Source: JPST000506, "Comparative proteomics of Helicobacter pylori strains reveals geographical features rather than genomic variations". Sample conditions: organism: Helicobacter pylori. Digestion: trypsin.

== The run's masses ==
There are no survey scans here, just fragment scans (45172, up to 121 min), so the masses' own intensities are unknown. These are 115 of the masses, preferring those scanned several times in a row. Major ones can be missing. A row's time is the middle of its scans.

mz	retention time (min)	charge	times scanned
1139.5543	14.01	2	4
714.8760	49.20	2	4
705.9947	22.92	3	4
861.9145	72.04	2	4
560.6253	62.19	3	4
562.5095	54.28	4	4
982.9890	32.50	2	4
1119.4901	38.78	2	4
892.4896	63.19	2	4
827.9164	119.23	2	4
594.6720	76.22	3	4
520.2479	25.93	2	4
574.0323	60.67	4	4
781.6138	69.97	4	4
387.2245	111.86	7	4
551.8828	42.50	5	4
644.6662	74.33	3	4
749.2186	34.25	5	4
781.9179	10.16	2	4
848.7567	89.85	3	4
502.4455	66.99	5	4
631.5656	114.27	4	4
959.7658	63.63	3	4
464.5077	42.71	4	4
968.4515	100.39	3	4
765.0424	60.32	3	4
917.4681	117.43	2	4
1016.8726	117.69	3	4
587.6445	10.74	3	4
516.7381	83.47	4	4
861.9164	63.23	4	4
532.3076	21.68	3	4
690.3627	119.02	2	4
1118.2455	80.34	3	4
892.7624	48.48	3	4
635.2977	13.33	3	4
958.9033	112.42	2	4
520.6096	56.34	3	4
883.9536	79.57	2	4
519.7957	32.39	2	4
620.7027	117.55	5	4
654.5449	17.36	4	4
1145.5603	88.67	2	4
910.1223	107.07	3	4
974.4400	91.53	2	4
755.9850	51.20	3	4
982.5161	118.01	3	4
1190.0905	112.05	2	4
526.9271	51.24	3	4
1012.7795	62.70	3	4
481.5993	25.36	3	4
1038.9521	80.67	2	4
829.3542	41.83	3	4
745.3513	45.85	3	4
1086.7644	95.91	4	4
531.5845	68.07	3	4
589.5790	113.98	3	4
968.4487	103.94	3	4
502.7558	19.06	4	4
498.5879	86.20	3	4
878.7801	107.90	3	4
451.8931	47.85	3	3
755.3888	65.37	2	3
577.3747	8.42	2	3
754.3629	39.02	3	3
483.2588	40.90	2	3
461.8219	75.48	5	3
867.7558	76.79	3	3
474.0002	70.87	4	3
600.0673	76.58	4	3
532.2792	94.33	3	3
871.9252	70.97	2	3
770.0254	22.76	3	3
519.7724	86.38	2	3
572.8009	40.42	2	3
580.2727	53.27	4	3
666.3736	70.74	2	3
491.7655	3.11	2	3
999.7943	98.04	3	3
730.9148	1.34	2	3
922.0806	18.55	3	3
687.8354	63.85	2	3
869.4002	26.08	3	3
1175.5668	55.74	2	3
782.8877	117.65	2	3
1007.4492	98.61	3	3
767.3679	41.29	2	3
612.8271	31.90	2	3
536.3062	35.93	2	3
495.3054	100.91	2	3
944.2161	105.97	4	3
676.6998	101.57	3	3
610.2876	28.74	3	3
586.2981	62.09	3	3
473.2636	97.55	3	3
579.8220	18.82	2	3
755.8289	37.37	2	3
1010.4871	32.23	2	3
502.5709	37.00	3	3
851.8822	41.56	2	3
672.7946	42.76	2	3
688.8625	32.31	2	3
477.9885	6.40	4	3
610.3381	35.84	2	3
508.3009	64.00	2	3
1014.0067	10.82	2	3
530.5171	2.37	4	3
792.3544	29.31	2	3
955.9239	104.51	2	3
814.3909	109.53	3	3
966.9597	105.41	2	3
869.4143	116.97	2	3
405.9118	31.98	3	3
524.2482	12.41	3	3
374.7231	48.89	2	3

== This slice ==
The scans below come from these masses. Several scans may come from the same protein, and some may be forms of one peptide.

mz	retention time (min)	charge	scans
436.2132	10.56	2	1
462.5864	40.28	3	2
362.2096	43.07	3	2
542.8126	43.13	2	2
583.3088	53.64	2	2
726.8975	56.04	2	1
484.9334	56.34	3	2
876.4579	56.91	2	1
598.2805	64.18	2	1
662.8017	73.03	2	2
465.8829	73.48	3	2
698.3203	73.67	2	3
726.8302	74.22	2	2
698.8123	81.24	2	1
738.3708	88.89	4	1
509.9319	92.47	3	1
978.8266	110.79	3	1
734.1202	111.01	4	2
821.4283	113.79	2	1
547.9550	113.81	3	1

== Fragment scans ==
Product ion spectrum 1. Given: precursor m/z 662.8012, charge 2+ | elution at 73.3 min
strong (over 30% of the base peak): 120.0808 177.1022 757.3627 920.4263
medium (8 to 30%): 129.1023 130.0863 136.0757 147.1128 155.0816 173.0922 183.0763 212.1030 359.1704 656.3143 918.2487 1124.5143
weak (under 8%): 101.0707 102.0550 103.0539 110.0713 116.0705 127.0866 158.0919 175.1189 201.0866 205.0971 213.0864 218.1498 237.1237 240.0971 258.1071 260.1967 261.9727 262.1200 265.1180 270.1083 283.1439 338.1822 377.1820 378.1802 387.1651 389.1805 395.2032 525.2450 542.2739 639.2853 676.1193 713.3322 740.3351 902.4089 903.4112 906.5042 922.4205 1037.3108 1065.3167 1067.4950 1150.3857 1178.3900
Matched peaks: 102.0550 a1 | 120.0808 imm F | 136.0757 imm Y | 158.0919 y1-17 | 173.0922 a2 | 175.1189 y1 | 177.1022 internal GF-28 | 183.0763 b2-18 | 201.0866 b2 | 205.0971 internal GF | 237.1237 internal YT-28 | 240.0971 b3-18 | 258.1071 b3 | 262.1200 internal NF | 265.1180 internal YT | 338.1822 y2 | 378.1802 y3-17 | 387.1651 b4-18 | 395.2032 y3 | 525.2450 y4-17 | 542.2739 y4 | 639.2853 y5-17 | 656.3143 y5 | 740.3351 y6-17 | 757.3627 y6 | 902.4089 y7-18 | 920.4263 y7 | 1067.4950 y8 | 1124.5143 y9
Best candidate: EAGFYTNFGYR
Match confidence: near certain
Protein: Heme transporter BhuA (bhuA_1, A0AAD1DAA1)

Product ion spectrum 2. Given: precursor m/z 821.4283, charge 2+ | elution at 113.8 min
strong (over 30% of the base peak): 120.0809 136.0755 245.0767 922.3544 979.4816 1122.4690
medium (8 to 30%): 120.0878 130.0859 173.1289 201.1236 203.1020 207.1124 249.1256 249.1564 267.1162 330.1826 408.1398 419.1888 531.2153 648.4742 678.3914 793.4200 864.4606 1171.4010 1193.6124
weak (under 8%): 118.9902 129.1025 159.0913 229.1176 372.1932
Matched peaks: 120.0809 imm F | 129.1025 y1-18 | 130.0859 y1-17 | 173.1289 a2 | 201.1236 b2 | 203.1020 internal TT | 229.1176 internal ID | 330.1826 b3-18 | 678.3914 y5 | 793.4200 y6 | 864.4606 y7 | 979.4816 y8 | 1193.6124 y10
Best candidate: LSFTTIDAN(deam)DFLRK
Match confidence: very likely
Protein: Heme transporter BhuA (bhuA_1, A0AAD1DAA1)

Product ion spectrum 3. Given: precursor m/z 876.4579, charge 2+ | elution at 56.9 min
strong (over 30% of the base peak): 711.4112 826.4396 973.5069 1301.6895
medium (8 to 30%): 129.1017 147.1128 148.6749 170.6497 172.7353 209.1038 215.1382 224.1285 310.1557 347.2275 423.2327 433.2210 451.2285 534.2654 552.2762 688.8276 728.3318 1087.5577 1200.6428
Matched peaks: 129.1017 y1-18 | 147.1128 y1 | 209.1038 internal AH | 215.1382 a2 | 347.2275 y3 | 423.2327 a4 | 433.2210 b4-18 | 451.2285 b4 | 534.2654 b5-18 | 552.2762 b5 | 711.4112 y6 | 826.4396 y7 | 973.5069 y8 | 1087.5577 y9 | 1200.6428 y10 | 1301.6895 y11
Best candidate: ELAHTINFN(deam)HNLSLK
Match confidence: very likely
Protein: Heme transporter BhuA (bhuA_1, A0AAD1DAA1)

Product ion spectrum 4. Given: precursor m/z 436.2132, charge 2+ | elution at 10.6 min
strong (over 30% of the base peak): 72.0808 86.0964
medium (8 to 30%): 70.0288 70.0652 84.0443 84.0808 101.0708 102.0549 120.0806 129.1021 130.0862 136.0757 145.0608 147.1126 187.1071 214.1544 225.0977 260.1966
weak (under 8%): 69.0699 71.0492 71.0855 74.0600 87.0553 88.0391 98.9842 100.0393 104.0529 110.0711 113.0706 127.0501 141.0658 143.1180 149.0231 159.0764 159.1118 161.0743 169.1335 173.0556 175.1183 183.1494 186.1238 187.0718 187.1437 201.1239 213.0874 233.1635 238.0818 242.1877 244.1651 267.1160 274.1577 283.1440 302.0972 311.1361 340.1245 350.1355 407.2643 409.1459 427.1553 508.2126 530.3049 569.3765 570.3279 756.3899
Matched peaks: 84.0443 imm E-18 | 84.0808 imm K-17 | 86.0964 imm L/I | 88.0391 a1 | 102.0549 imm E | 120.0806 imm F | 129.1021 y1-18 | 130.0862 y1-17 | 136.0757 imm Y | 145.0608 a2 | 147.1126 y1 | 159.0764 internal GE-28 | 173.0556 b2 | 187.0718 internal GE | 242.1877 y2-18 | 260.1966 y2 | 283.1440 internal YF-28 | 302.0972 b3 | 311.1361 internal YF | 350.1355 internal GEY | 407.2643 y3 | 570.3279 y4 | 756.3899 y6
Best candidate: DGEYFIK
Match confidence: near certain
Protein: tRNA-specific 2-thiouridylase MnmA (mnmA, Q9ZJQ0)

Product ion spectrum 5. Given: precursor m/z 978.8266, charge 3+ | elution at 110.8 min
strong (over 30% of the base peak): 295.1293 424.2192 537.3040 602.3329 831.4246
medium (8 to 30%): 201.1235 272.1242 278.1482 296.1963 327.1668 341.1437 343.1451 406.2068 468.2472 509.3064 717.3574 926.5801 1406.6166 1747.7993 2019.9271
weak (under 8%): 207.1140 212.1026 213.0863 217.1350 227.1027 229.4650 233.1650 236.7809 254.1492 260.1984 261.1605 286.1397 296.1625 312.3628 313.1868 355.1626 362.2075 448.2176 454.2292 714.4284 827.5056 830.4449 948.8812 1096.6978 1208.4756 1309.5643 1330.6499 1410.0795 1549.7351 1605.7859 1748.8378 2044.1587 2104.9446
Matched peaks: 201.1235 b2 | 260.1984 y2 | 272.1242 internal DGV | 286.1397 internal IDG | 296.1963 b3-18 | 343.1451 internal PNM | 468.2472 b5-18 | 602.3329 y5 | 717.3574 y6 | 830.4449 y7 | 1330.6499 y12
Best candidate: VTIDGVAQNGNIFHHDANTVIDPNMIK isolated at M+1
Match confidence: toss-up
Protein: Heme transporter BhuA (bhuA_1, A0AAD1DAA1), if the peptide is right

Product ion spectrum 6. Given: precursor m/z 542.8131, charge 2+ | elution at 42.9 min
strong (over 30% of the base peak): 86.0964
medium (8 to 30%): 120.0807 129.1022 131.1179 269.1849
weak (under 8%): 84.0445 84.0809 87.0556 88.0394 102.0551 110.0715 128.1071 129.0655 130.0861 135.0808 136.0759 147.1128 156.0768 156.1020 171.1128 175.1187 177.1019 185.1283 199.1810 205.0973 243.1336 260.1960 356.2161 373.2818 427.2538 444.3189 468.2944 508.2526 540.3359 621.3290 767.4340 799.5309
Matched peaks: 84.0809 imm K-17 | 86.0964 imm L/I | 88.0394 imm D | 110.0715 imm H | 120.0807 imm F | 129.1022 y1-18 | 130.0861 y1-17 | 147.1128 y1 | 171.1128 internal GL | 177.1019 a2 | 185.1283 internal LA | 205.0973 b2 | 260.1960 y2 | 468.2944 y4 | 767.4340 y7
Best candidate: FGLALDHALK
Match confidence: very likely
Protein: tRNA-specific 2-thiouridylase MnmA (mnmA, Q9ZJQ0)

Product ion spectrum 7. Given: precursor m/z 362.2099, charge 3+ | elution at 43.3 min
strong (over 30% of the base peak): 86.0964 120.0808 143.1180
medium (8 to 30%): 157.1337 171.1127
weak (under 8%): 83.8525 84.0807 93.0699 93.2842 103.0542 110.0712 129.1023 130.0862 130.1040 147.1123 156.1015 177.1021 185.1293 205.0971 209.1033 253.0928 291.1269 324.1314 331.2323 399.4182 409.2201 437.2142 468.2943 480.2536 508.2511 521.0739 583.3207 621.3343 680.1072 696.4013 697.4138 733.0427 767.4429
The same neutral mass as scan 6, in a different charge state and at about the same time. The peaks in common include that scan's b2, y1, y4 and y7.
Matched peaks: 84.0807 imm K-17 | 86.0964 imm L/I | 110.0712 imm H | 120.0808 imm F | 129.1023 y1-18 | 130.0862 y1-17 | 143.1180 internal GL-28 | 147.1123 y1 | 157.1337 internal LA-28 | 171.1127 internal GL | 177.1021 a2 | 185.1293 internal LA | 205.0971 b2 | 209.1033 internal HA | 253.0928 internal DH | 324.1314 internal DHA | 331.2323 y3 | 437.2142 internal ALDH | 468.2943 y4 | 583.3207 y5 | 696.4013 y6 | 767.4429 y7
Best candidate: FGLALDHALK
Match confidence: near certain
Protein: tRNA-specific 2-thiouridylase MnmA (mnmA, Q9ZJQ0)

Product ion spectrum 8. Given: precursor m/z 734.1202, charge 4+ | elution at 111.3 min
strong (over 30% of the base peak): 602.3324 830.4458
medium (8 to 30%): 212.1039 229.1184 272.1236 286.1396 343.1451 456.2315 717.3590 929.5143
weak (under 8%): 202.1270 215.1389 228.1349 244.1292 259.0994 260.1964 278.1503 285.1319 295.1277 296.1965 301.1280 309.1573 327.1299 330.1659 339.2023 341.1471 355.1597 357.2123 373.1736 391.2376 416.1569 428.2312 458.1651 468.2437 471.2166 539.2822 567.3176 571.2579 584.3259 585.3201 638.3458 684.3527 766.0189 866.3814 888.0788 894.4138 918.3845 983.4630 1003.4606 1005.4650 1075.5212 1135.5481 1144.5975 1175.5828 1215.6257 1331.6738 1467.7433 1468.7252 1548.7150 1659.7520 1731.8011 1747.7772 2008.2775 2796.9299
Matched peaks: 212.1039 internal PN | 215.1389 internal TI | 228.1349 internal NI | 229.1184 internal ID | 260.1964 y2 | 272.1236 internal DGV | 285.1319 internal FH | 286.1396 internal IDG | 296.1965 b3-18 | 327.1299 internal DPN | 330.1659 internal TID | 343.1451 internal PNM | 391.2376 y3 | 468.2437 b5-18 | 567.3176 b6-18 | 585.3201 b6 | 602.3324 y5 | 638.3458 b7-18 | 717.3590 y6 | 830.4458 y7 | 929.5143 y8 | 1075.5212 y19^2+ | 1144.5975 y10 | 1215.6257 y11 | 1467.7433 y13
Best candidate: VTIDGVAQNGNIFHHDANTVIDPNMIK
Match confidence: very likely
Protein: Heme transporter BhuA (bhuA_1, A0AAD1DAA1)

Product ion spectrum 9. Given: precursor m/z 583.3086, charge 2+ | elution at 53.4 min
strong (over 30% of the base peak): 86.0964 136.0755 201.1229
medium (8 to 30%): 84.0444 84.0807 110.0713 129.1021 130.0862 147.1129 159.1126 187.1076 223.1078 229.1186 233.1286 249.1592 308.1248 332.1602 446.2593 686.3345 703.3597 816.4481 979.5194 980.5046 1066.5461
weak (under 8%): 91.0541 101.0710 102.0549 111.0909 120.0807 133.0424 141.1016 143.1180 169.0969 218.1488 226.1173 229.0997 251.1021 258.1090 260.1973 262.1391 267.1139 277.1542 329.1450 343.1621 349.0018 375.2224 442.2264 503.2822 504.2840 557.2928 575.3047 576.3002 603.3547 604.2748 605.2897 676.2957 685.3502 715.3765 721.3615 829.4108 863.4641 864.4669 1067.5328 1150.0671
Matched peaks: 84.0444 imm E-18 | 84.0807 imm K-17 | 86.0964 imm L/I | 101.0710 imm Q | 102.0549 imm E | 129.1021 y1-18 | 130.0862 y1-17 | 136.0755 imm Y | 147.1129 y1 | 159.1126 a2 | 169.0969 b2-18 | 187.1076 b2 | 201.1229 internal LD-28 | 223.1078 internal SY-28 | 229.1186 internal LD | 249.1592 internal YI-28 | 251.1021 internal SY | 258.1090 internal QE | 262.1391 y2 | 277.1542 internal YI | 329.1450 internal QEA | 332.1602 b3-18 | 375.2224 y3 | 442.2264 internal IQEA | 446.2593 y4 | 557.2928 y5-18 | 575.3047 y5 | 685.3502 y6-18 | 686.3345 y6-17 | 703.3597 y6 | 816.4481 y7 | 979.5194 y8 | 1066.5461 y9
Best candidate: VSYIQEALDK
Match confidence: near certain
Protein: tRNA-specific 2-thiouridylase MnmA (mnmA, Q9ZJQ0)

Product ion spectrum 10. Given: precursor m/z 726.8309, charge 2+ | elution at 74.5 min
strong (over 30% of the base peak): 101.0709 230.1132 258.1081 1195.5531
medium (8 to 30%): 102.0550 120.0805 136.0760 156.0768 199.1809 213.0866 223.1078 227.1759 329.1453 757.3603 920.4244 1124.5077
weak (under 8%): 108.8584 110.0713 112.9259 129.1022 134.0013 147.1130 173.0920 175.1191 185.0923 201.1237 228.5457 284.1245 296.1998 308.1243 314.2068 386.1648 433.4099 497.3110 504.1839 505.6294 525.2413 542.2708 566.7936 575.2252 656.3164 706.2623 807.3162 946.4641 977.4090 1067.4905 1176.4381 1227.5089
Relative to scan 1, this peptide measures about 128.06 Da heavier. The peaks in common include scan 1's y1, y4, y5, y6, y7, y8 and y9. Shifted by that mass: that scan's b2 to 329.1453 (b3 here), b3 to 386.1648 (b4 here).
Matched peaks: 101.0709 a1 | 102.0550 imm E | 120.0805 imm F | 136.0760 imm Y | 175.1191 y1 | 230.1132 a2 | 258.1081 b2 | 329.1453 b3 | 386.1648 b4 | 525.2413 y4-17 | 542.2708 y4 | 656.3164 y5 | 757.3603 y6 | 920.4244 y7 | 1067.4905 y8 | 1124.5077 y9 | 1195.5531 y10
Best candidate: (cam)-AEAGFYTNFGYR
Match confidence: toss-up
Other possibilities: AE(cam)AGFYTNFGYR - long shot
Localization is not certain.
Protein: Heme transporter BhuA (bhuA_1, A0AAD1DAA1), if the peptide is right

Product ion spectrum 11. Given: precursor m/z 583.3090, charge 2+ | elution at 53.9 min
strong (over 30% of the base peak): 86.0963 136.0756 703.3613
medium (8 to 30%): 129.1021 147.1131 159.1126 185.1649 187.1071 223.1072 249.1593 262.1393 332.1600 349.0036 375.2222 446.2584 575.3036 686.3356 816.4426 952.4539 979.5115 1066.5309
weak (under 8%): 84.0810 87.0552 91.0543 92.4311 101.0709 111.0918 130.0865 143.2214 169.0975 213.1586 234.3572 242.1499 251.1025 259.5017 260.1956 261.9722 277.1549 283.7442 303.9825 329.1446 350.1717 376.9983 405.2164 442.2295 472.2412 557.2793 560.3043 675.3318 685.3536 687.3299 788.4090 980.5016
The same precursor as scan 9. Recurring here: scan 9's y2, y3, y4, y5, y6, y7, y8 and y9.
Matched peaks: 84.0810 imm K-17 | 86.0963 imm L/I | 101.0709 imm Q | 129.1021 y1-18 | 130.0865 y1-17 | 136.0756 imm Y | 147.1131 y1 | 159.1126 a2 | 169.0975 b2-18 | 187.1071 b2 | 223.1072 internal SY-28 | 242.1499 internal IQ | 249.1593 internal YI-28 | 251.1025 internal SY | 262.1393 y2 | 277.1549 internal YI | 329.1446 internal QEA | 332.1600 b3-18 | 350.1717 b3 | 375.2222 y3 | 442.2295 internal IQEA | 446.2584 y4 | 575.3036 y5 | 685.3536 y6-18 | 686.3356 y6-17 | 703.3613 y6 | 816.4426 y7 | 979.5115 y8 | 1066.5309 y9
Best candidate: VSYIQEALDK
Match confidence: near certain
Protein: tRNA-specific 2-thiouridylase MnmA (mnmA, Q9ZJQ0)

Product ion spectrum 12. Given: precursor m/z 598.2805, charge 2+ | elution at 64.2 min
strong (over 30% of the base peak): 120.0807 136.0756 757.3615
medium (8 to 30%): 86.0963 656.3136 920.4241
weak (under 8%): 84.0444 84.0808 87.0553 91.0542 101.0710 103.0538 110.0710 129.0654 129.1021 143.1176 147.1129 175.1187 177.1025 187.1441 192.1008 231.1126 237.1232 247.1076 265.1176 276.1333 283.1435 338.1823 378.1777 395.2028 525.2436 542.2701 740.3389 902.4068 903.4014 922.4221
Relative to scan 1, this peptide measures about 129.04 Da lighter. Recurring here: scan 1's y1, y2, y3, y4, y5, y6 and y7. Shifted by that mass: scan 1's b3 to 129.0654 (b2 here).
Matched peaks: 87.0553 imm N | 101.0710 a2 | 120.0807 imm F | 129.0654 b2 | 136.0756 imm Y | 175.1187 y1 | 237.1232 internal YT-28 | 247.1076 internal YT-18 | 265.1176 internal YT | 276.1333 b3 | 338.1823 y2 | 378.1777 y3-17 | 395.2028 y3 | 525.2436 y4-17 | 542.2701 y4 | 656.3136 y5 | 740.3389 y6-17 | 757.3615 y6 | 902.4068 y7-18 | 903.4014 y7-17 | 920.4241 y7
Best candidate: AGFYTNFGYR
Match confidence: near certain
Protein: Heme transporter BhuA (bhuA_1, A0AAD1DAA1)

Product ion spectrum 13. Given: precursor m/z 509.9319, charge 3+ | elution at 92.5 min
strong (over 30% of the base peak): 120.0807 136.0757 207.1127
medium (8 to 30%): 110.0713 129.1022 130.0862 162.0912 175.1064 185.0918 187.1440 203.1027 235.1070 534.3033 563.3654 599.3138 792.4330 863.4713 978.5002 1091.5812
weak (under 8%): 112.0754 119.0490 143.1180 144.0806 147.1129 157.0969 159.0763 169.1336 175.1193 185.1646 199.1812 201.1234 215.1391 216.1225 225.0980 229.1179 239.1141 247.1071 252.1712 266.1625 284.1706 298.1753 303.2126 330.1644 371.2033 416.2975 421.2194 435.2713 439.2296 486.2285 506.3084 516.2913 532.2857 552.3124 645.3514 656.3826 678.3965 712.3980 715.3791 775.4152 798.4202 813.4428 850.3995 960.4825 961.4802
Matched peaks: 120.0807 imm F | 129.1022 y1-18 | 130.0862 y1-17 | 147.1129 y1 | 175.1064 internal TT-28 | 185.0918 internal TT-18 | 187.1440 internal TI-28 | 201.1234 internal ID-28 | 203.1027 internal TT | 207.1127 a2 | 215.1391 internal TI | 229.1179 internal ID | 235.1070 b2 | 303.2126 y2 | 330.1644 internal TID | 416.2975 y3 | 532.2857 internal DFLR | 563.3654 y4 | 678.3965 y5 | 775.4152 y6-17 | 792.4330 y6 | 850.3995 b8 | 863.4713 y7 | 960.4825 y8-18 | 961.4802 y8-17 | 978.5002 y8 | 1091.5812 y9
Best candidate: SFTTIDANDFLRK
Match confidence: near certain
Protein: Heme transporter BhuA (bhuA_1, A0AAD1DAA1)

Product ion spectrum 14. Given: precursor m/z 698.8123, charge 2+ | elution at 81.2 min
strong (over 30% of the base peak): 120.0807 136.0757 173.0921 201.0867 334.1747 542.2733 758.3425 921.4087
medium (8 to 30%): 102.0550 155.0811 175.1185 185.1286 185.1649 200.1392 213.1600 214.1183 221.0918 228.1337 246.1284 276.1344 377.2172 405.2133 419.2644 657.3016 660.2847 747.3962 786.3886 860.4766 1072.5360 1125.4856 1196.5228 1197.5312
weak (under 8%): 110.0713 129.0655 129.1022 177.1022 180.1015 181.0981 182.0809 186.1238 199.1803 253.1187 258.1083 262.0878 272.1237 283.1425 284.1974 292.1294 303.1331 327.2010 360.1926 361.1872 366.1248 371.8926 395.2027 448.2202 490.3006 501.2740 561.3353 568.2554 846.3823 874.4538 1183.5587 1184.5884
Relative to scan 1, the neutral mass is about 72.02 Da heavier. Recurring here: that scan's y1, y3 and y4. Shifted by that mass: that scan's y9 to 1196.5228 (y10 here).
Matched peaks: 102.0550 imm E | 120.0807 imm F | 129.0655 internal AG | 136.0757 imm Y | 173.0921 a2 | 175.1185 y1 | 201.0867 b2 | 221.0918 internal GY | 258.1083 internal EAG | 272.1237 b3 | 276.1344 internal AGF | 395.2027 y3 | 542.2733 y4 | 657.3016 y5 | 758.3425 y6 | 921.4087 y7 | 1125.4856 y9 | 1196.5228 y10
Best candidate: AEAGFYTN(deam)FGYR
Match confidence: near certain
Protein: Heme transporter BhuA (bhuA_1, A0AAD1DAA1)

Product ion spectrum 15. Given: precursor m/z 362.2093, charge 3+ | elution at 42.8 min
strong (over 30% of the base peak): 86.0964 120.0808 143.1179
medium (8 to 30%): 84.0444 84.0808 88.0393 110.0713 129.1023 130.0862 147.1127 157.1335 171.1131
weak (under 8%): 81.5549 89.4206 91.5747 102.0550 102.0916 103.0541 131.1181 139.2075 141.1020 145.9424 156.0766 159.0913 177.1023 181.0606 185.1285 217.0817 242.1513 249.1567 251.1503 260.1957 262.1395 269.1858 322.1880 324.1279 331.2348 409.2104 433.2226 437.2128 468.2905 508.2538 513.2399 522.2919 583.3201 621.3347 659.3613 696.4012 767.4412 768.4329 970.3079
The same precursor as scan 7. Recurring here: that scan's y1, y3, y4, y5, y6 and y7.
Matched peaks: 84.0808 imm K-17 | 86.0964 imm L/I | 88.0393 imm D | 110.0713 imm H | 120.0808 imm F | 129.1023 y1-18 | 130.0862 y1-17 | 143.1179 internal GL-28 | 147.1127 y1 | 157.1335 internal LA-28 | 171.1131 internal GL | 177.1023 a2 | 185.1285 internal LA | 242.1513 internal GLA | 260.1957 y2 | 322.1880 internal HAL | 324.1279 internal DHA | 331.2348 y3 | 437.2128 internal ALDH | 468.2905 y4 | 583.3201 y5 | 696.4012 y6 | 767.4412 y7
Best candidate: FGLALDHALK
Match confidence: near certain
Protein: tRNA-specific 2-thiouridylase MnmA (mnmA, Q9ZJQ0)

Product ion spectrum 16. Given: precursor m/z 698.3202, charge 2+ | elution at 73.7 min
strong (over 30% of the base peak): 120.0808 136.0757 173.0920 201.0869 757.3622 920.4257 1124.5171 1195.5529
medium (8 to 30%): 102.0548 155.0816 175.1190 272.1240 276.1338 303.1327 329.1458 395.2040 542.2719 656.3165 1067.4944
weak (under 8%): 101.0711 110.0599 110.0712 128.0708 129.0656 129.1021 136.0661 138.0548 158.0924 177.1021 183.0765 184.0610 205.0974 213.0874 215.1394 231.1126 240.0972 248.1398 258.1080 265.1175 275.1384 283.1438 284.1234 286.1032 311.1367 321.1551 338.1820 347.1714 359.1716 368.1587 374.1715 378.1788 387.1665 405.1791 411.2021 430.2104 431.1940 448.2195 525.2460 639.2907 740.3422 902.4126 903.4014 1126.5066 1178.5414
Compared with scan 14, the neutral mass is about 0.98 Da lighter. Recurring here: scan 14's b2, b3, y1, y3 and y4. Moved by the same mass: that scan's y5 to 656.3165, y6 to 757.3622, y7 to 920.4257, y9 to 1124.5171, y10 to 1195.5529.
Matched peaks: 101.0711 internal AG-28 | 102.0548 imm E | 120.0808 imm F | 129.0656 internal AG | 136.0757 imm Y | 158.0924 y1-17 | 173.0920 a2 | 175.1190 y1 | 177.1021 internal GF-28 | 183.0765 b2-18 | 201.0869 b2 | 205.0974 internal GF | 240.0972 internal EAG-18 | 258.1080 internal EAG | 265.1175 internal YT | 272.1240 b3 | 276.1338 internal AGF | 311.1367 b4-18 | 321.1551 y2-17 | 329.1458 b4 | 338.1820 y2 | 368.1587 internal GFY | 378.1788 y3-17 | 395.2040 y3 | 405.1791 internal EAGF | 525.2460 y4-17 | 542.2719 y4 | 639.2907 y5-17 | 656.3165 y5 | 740.3422 y6-17 | 757.3622 y6 | 902.4126 y7-18 | 903.4014 y7-17 | 920.4257 y7 | 1067.4944 y8 | 1124.5171 y9 | 1195.5529 y10
Best candidate: AEAGFYTNFGYR
Match confidence: near certain
Protein: Heme transporter BhuA (bhuA_1, A0AAD1DAA1)

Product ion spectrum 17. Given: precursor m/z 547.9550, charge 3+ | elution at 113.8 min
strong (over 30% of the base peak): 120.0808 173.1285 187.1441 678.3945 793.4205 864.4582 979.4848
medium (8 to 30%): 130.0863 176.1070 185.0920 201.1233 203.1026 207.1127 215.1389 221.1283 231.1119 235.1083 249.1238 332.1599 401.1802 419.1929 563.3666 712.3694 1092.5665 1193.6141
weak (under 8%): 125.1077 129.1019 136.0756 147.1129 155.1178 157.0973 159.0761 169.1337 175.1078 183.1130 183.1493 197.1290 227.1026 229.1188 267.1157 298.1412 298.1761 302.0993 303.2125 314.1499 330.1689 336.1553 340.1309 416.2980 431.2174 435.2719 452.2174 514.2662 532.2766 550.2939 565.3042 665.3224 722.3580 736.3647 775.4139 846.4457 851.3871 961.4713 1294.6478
Same neutral mass as scan 2, at another charge and at about the same time. Recurring here: scan 2's b2, y5, y6, y7, y8 and y10.
Matched peaks: 120.0808 imm F | 129.1019 y1-18 | 130.0863 y1-17 | 147.1129 y1 | 173.1285 a2 | 175.1078 internal TT-28 | 183.1130 b2-18 | 185.0920 internal TT-18 | 187.1441 internal TI-28 | 197.1290 internal TI-18 | 201.1233 b2 | 203.1026 internal TT | 207.1127 internal SF-28 | 215.1389 internal TI | 221.1283 internal FT-28 | 229.1188 internal ID | 231.1119 internal FT-18 | 235.1083 internal SF | 249.1238 internal FT | 302.0993 internal DAN(deam) | 303.2125 y2 | 330.1689 internal TID | 336.1553 internal SFT | 416.2980 y3 | 532.2766 b5-18 | 563.3666 y4 | 678.3945 y5 | 712.3694 y12-18^2+ | 775.4139 y6-18 | 793.4205 y6 | 846.4457 y7-18 | 864.4582 y7 | 961.4713 y8-18 | 979.4848 y8 | 1092.5665 y9 | 1193.6141 y10
Best candidate: LSFTTIDAN(deam)DFLRK
Match confidence: near certain
Protein: Heme transporter BhuA (bhuA_1, A0AAD1DAA1)

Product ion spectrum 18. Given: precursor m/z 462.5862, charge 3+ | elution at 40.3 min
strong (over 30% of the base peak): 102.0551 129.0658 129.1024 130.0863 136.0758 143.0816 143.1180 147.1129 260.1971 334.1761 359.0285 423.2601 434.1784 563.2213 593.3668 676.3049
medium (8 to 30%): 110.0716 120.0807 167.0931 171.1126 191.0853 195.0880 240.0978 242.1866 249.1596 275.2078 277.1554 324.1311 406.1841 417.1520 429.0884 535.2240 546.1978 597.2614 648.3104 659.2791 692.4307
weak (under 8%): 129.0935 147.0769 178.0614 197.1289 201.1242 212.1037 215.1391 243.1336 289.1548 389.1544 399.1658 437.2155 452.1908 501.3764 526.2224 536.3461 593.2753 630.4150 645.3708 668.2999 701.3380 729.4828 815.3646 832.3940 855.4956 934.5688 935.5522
Matched peaks: 102.0551 a1 | 110.0716 imm H | 129.1024 y1-18 | 130.0863 y1-17 | 136.0758 imm Y | 143.1180 internal GI-28 | 147.1129 y1 | 167.0931 internal GH-28 | 171.1126 internal GI | 195.0880 internal GH | 215.1391 internal EL-28 | 240.0978 b2-18 | 242.1866 y2-18 | 243.1336 internal EL | 249.1596 internal IY-28 | 260.1971 y2 | 277.1554 internal IY | 324.1311 internal GHE | 334.1761 internal GIY | 423.2601 y3 | 434.1784 b4-18 | 437.2155 internal GHEL | 452.1908 b4 | 536.3461 y4 | 563.2213 b5-18 | 593.3668 y5 | 676.3049 b6-18 | 692.4307 y6 | 832.3940 b8-18 | 934.5688 y8
Best candidate: EQGHELVGIYLK
Match confidence: near certain
Protein: tRNA-specific 2-thiouridylase MnmA (mnmA, Q9ZJQ0)

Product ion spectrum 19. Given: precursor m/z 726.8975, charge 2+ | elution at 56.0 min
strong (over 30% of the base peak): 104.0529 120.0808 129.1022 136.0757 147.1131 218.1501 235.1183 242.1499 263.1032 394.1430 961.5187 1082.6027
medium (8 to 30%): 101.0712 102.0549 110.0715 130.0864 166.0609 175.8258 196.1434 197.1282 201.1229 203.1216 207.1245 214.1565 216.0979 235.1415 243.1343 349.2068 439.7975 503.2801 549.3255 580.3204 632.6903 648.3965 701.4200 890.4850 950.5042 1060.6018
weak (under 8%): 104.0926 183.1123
Matched peaks: 101.0712 a2 | 102.0549 imm E | 110.0715 imm H | 120.0808 imm F | 129.1022 y1-18 | 130.0864 y1-17 | 147.1131 y1 | 201.1229 y2-17 | 214.1565 a3 | 218.1501 y2 | 242.1499 b3 | 503.2801 y5 | 580.3204 internal PHFVV | 701.4200 y7 | 950.5042 b9 | 1082.6027 y10
Best candidate: GALEPHFVVGIDAK
Match confidence: very likely
Protein: tRNA-specific 2-thiouridylase MnmA (mnmA, Q9ZJQ0)

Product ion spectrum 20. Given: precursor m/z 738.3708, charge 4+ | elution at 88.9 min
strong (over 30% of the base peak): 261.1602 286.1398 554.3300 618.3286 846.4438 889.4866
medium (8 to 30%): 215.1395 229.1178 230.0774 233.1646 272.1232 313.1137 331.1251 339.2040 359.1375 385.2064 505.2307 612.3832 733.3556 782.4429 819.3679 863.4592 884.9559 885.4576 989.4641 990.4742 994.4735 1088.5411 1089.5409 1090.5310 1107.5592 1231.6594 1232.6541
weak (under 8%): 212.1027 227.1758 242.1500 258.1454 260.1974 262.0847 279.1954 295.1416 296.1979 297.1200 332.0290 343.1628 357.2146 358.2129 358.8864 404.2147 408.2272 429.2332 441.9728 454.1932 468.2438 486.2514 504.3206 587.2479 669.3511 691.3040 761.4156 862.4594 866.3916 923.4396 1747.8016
Matched peaks: 260.1974 y2 | 272.1232 internal DGV | 286.1398 internal IDG | 296.1979 b3-18 | 343.1628 internal DGVA | 359.1375 internal PNM(ox) | 385.2064 internal IDGV | 429.2332 b4 | 468.2438 b5-18 | 486.2514 b5 | 554.3300 y5-64 | 618.3286 y5 | 733.3556 y6 | 782.4429 y7-64 | 846.4438 y7 | 989.4641 y17-17^2+ | 994.4735 b19-17^2+ | 1231.6594 y11 | 1232.6541 y11 13C
Best candidate: VTIDGVAQNGNIFHHDANTVIDPNM(ox)IK isolated at M+1
Match confidence: very likely
Protein: Heme transporter BhuA (bhuA_1, A0AAD1DAA1)

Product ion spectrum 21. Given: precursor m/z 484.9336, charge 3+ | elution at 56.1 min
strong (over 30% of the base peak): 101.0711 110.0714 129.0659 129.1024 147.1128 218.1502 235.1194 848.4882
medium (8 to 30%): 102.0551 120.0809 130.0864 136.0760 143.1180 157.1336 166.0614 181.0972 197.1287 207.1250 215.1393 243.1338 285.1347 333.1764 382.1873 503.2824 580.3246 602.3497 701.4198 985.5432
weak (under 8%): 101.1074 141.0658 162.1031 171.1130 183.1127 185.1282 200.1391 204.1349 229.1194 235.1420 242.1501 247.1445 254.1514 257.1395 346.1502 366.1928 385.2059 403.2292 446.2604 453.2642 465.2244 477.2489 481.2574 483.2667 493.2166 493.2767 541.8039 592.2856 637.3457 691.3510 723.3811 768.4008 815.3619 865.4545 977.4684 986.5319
Same neutral mass as scan 19, in a different charge state and at about the same time. Recurring here: that scan's b3, y1, y2, y5 and y7.
Matched peaks: 101.0711 a2 | 101.1074 imm K | 102.0551 imm E | 110.0714 imm H | 120.0809 imm F | 129.0659 b2 | 129.1024 y1-18 | 130.0864 y1-17 | 143.1180 internal GI-28 | 147.1128 y1 | 157.1336 internal AL-28 | 171.1130 internal GI | 185.1282 internal AL | 200.1391 y2-18 | 207.1250 internal PH-28 | 215.1393 internal LE-28 | 218.1502 y2 | 229.1194 internal ID | 235.1194 internal PH | 242.1501 b3 | 243.1338 internal LE | 247.1445 internal FV | 257.1395 internal HF-28 | 285.1347 internal HF | 333.1764 y3 | 382.1873 internal PHF | 385.2059 internal VGID | 446.2604 y4 | 477.2489 internal LEPH | 481.2574 internal PHFV | 493.2767 y9^2+ | 503.2824 y5 | 541.8039 y10^2+ | 580.3246 internal PHFVV | 602.3497 y6 | 637.3457 internal PHFVVG | 701.4198 y7 | 848.4882 y8 | 985.5432 y9
Best candidate: GALEPHFVVGIDAK
Match confidence: near certain
Protein: tRNA-specific 2-thiouridylase MnmA (mnmA, Q9ZJQ0)

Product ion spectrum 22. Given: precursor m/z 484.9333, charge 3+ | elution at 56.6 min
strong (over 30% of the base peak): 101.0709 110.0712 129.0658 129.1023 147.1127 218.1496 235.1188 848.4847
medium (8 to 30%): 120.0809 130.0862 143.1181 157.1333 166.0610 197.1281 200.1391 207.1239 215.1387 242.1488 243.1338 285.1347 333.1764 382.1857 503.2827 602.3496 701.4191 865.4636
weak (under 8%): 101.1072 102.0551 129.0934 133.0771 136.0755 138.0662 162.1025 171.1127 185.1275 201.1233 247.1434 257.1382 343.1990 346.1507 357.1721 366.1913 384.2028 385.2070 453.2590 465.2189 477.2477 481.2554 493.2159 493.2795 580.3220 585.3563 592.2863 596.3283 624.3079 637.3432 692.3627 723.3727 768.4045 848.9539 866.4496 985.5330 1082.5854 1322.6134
Same precursor as scan 21. Recurring here: that scan's y1, y2, y3, y5, y6, y7, y8 and y9^2+.
Matched peaks: 101.0709 a2 | 101.1072 imm K | 102.0551 imm E | 110.0712 imm H | 120.0809 imm F | 129.0658 b2 | 129.1023 y1-18 | 130.0862 y1-17 | 143.1181 internal GI-28 | 147.1127 y1 | 157.1333 internal AL-28 | 171.1127 internal GI | 185.1275 internal AL | 200.1391 y2-18 | 201.1233 y2-17 | 207.1239 internal PH-28 | 215.1387 internal LE-28 | 218.1496 y2 | 235.1188 internal PH | 242.1488 b3 | 243.1338 internal LE | 247.1434 internal FV | 257.1382 internal HF-28 | 285.1347 internal HF | 333.1764 y3 | 382.1857 internal PHF | 384.2028 internal HFV | 385.2070 internal VGID | 477.2477 internal LEPH | 481.2554 internal PHFV | 493.2795 y9^2+ | 503.2827 y5 | 580.3220 internal PHFVV | 602.3496 y6 | 637.3432 internal PHFVVG | 701.4191 y7 | 848.4847 y8
Best candidate: GALEPHFVVGIDAK
Match confidence: near certain
Protein: tRNA-specific 2-thiouridylase MnmA (mnmA, Q9ZJQ0)

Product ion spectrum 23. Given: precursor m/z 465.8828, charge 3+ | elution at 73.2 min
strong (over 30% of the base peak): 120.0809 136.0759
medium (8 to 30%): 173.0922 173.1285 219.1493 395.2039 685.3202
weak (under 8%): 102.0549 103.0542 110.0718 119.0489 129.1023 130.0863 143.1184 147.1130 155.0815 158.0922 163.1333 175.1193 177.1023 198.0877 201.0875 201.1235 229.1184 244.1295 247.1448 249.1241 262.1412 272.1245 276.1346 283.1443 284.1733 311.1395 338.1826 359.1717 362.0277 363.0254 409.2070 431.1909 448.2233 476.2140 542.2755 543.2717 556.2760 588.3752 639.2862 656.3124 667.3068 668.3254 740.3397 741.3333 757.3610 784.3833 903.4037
The same neutral mass as scan 16, in a different charge state and at about the same time. Recurring here: that scan's b2, b3, y1, y2, y3, y4, y5 and y6.
Matched peaks: 102.0549 imm E | 120.0809 imm F | 136.0759 imm Y | 158.0922 y1-17 | 173.0922 a2 | 175.1193 y1 | 201.0875 b2 | 244.1295 a3 | 272.1245 b3 | 276.1346 internal AGF | 311.1395 b4-18 | 338.1826 y2 | 395.2039 y3 | 448.2233 a5 | 476.2140 b5 | 542.2755 y4 | 639.2862 b6 | 656.3124 y5 | 757.3610 y6 | 903.4037 y7-17
Best candidate: AEAGFYTNFGYR
Match confidence: very likely
Other possibilities: AEGAFYTNFGYR - long shot
More than one sequence is compatible with the scan.
Protein: Heme transporter BhuA (bhuA_1, A0AAD1DAA1)

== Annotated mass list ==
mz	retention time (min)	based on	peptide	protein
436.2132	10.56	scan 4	DGEYFIK	mnmA
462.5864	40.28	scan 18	EQGHELVGIYLK	mnmA
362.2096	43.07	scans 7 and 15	FGLALDHALK	mnmA
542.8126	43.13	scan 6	FGLALDHALK	mnmA
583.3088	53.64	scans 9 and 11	VSYIQEALDK	mnmA
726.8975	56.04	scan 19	GALEPHFVVGIDAK	mnmA
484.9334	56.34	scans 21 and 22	GALEPHFVVGIDAK	mnmA
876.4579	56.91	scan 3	ELAHTINFN(deam)HNLSLK	Heme transporter BhuA (A0AAD1DAA1)
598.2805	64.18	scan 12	AGFYTNFGYR	Heme transporter BhuA (A0AAD1DAA1)
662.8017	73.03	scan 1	EAGFYTNFGYR	Heme transporter BhuA (A0AAD1DAA1)
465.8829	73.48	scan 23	AEAGFYTNFGYR	Heme transporter BhuA (A0AAD1DAA1)
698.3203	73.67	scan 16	AEAGFYTNFGYR	Heme transporter BhuA (A0AAD1DAA1)
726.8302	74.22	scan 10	(cam)-AEAGFYTNFGYR (uncertain)	Heme transporter BhuA (A0AAD1DAA1), if the peptide is right
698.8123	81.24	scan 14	AEAGFYTN(deam)FGYR	Heme transporter BhuA (A0AAD1DAA1)
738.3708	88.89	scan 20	VTIDGVAQNGNIFHHDANTVIDPNM(ox)IK isolated at M+1	Heme transporter BhuA (A0AAD1DAA1)
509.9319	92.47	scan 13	SFTTIDANDFLRK	Heme transporter BhuA (A0AAD1DAA1)
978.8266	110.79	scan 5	VTIDGVAQNGNIFHHDANTVIDPNMIK isolated at M+1 (uncertain)	Heme transporter BhuA (A0AAD1DAA1), if the peptide is right
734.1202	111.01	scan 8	VTIDGVAQNGNIFHHDANTVIDPNMIK	Heme transporter BhuA (A0AAD1DAA1)
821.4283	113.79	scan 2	LSFTTIDAN(deam)DFLRK	Heme transporter BhuA (A0AAD1DAA1)
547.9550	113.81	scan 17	LSFTTIDAN(deam)DFLRK	Heme transporter BhuA (A0AAD1DAA1)

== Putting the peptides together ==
- Scans 1, 2, 3, 8, 12, 13, 14, 16, 17, 20 and 23: 7 peptides of Heme transporter BhuA (bhuA_1, A0AAD1DAA1). These scans cover residues 94-120, 142-155, 163-174 and 293-307 of its 863 residues. Scans 5 and 10 may belong here too.
- Scans 4, 6, 7, 9, 11, 15, 18, 19, 21 and 22: 5 peptides of tRNA-specific 2-thiouridylase MnmA (mnmA, Q9ZJQ0). These scans cover residues 22-33, 98-107, 127-136, 242-255 and 285-291 of its 342 residues.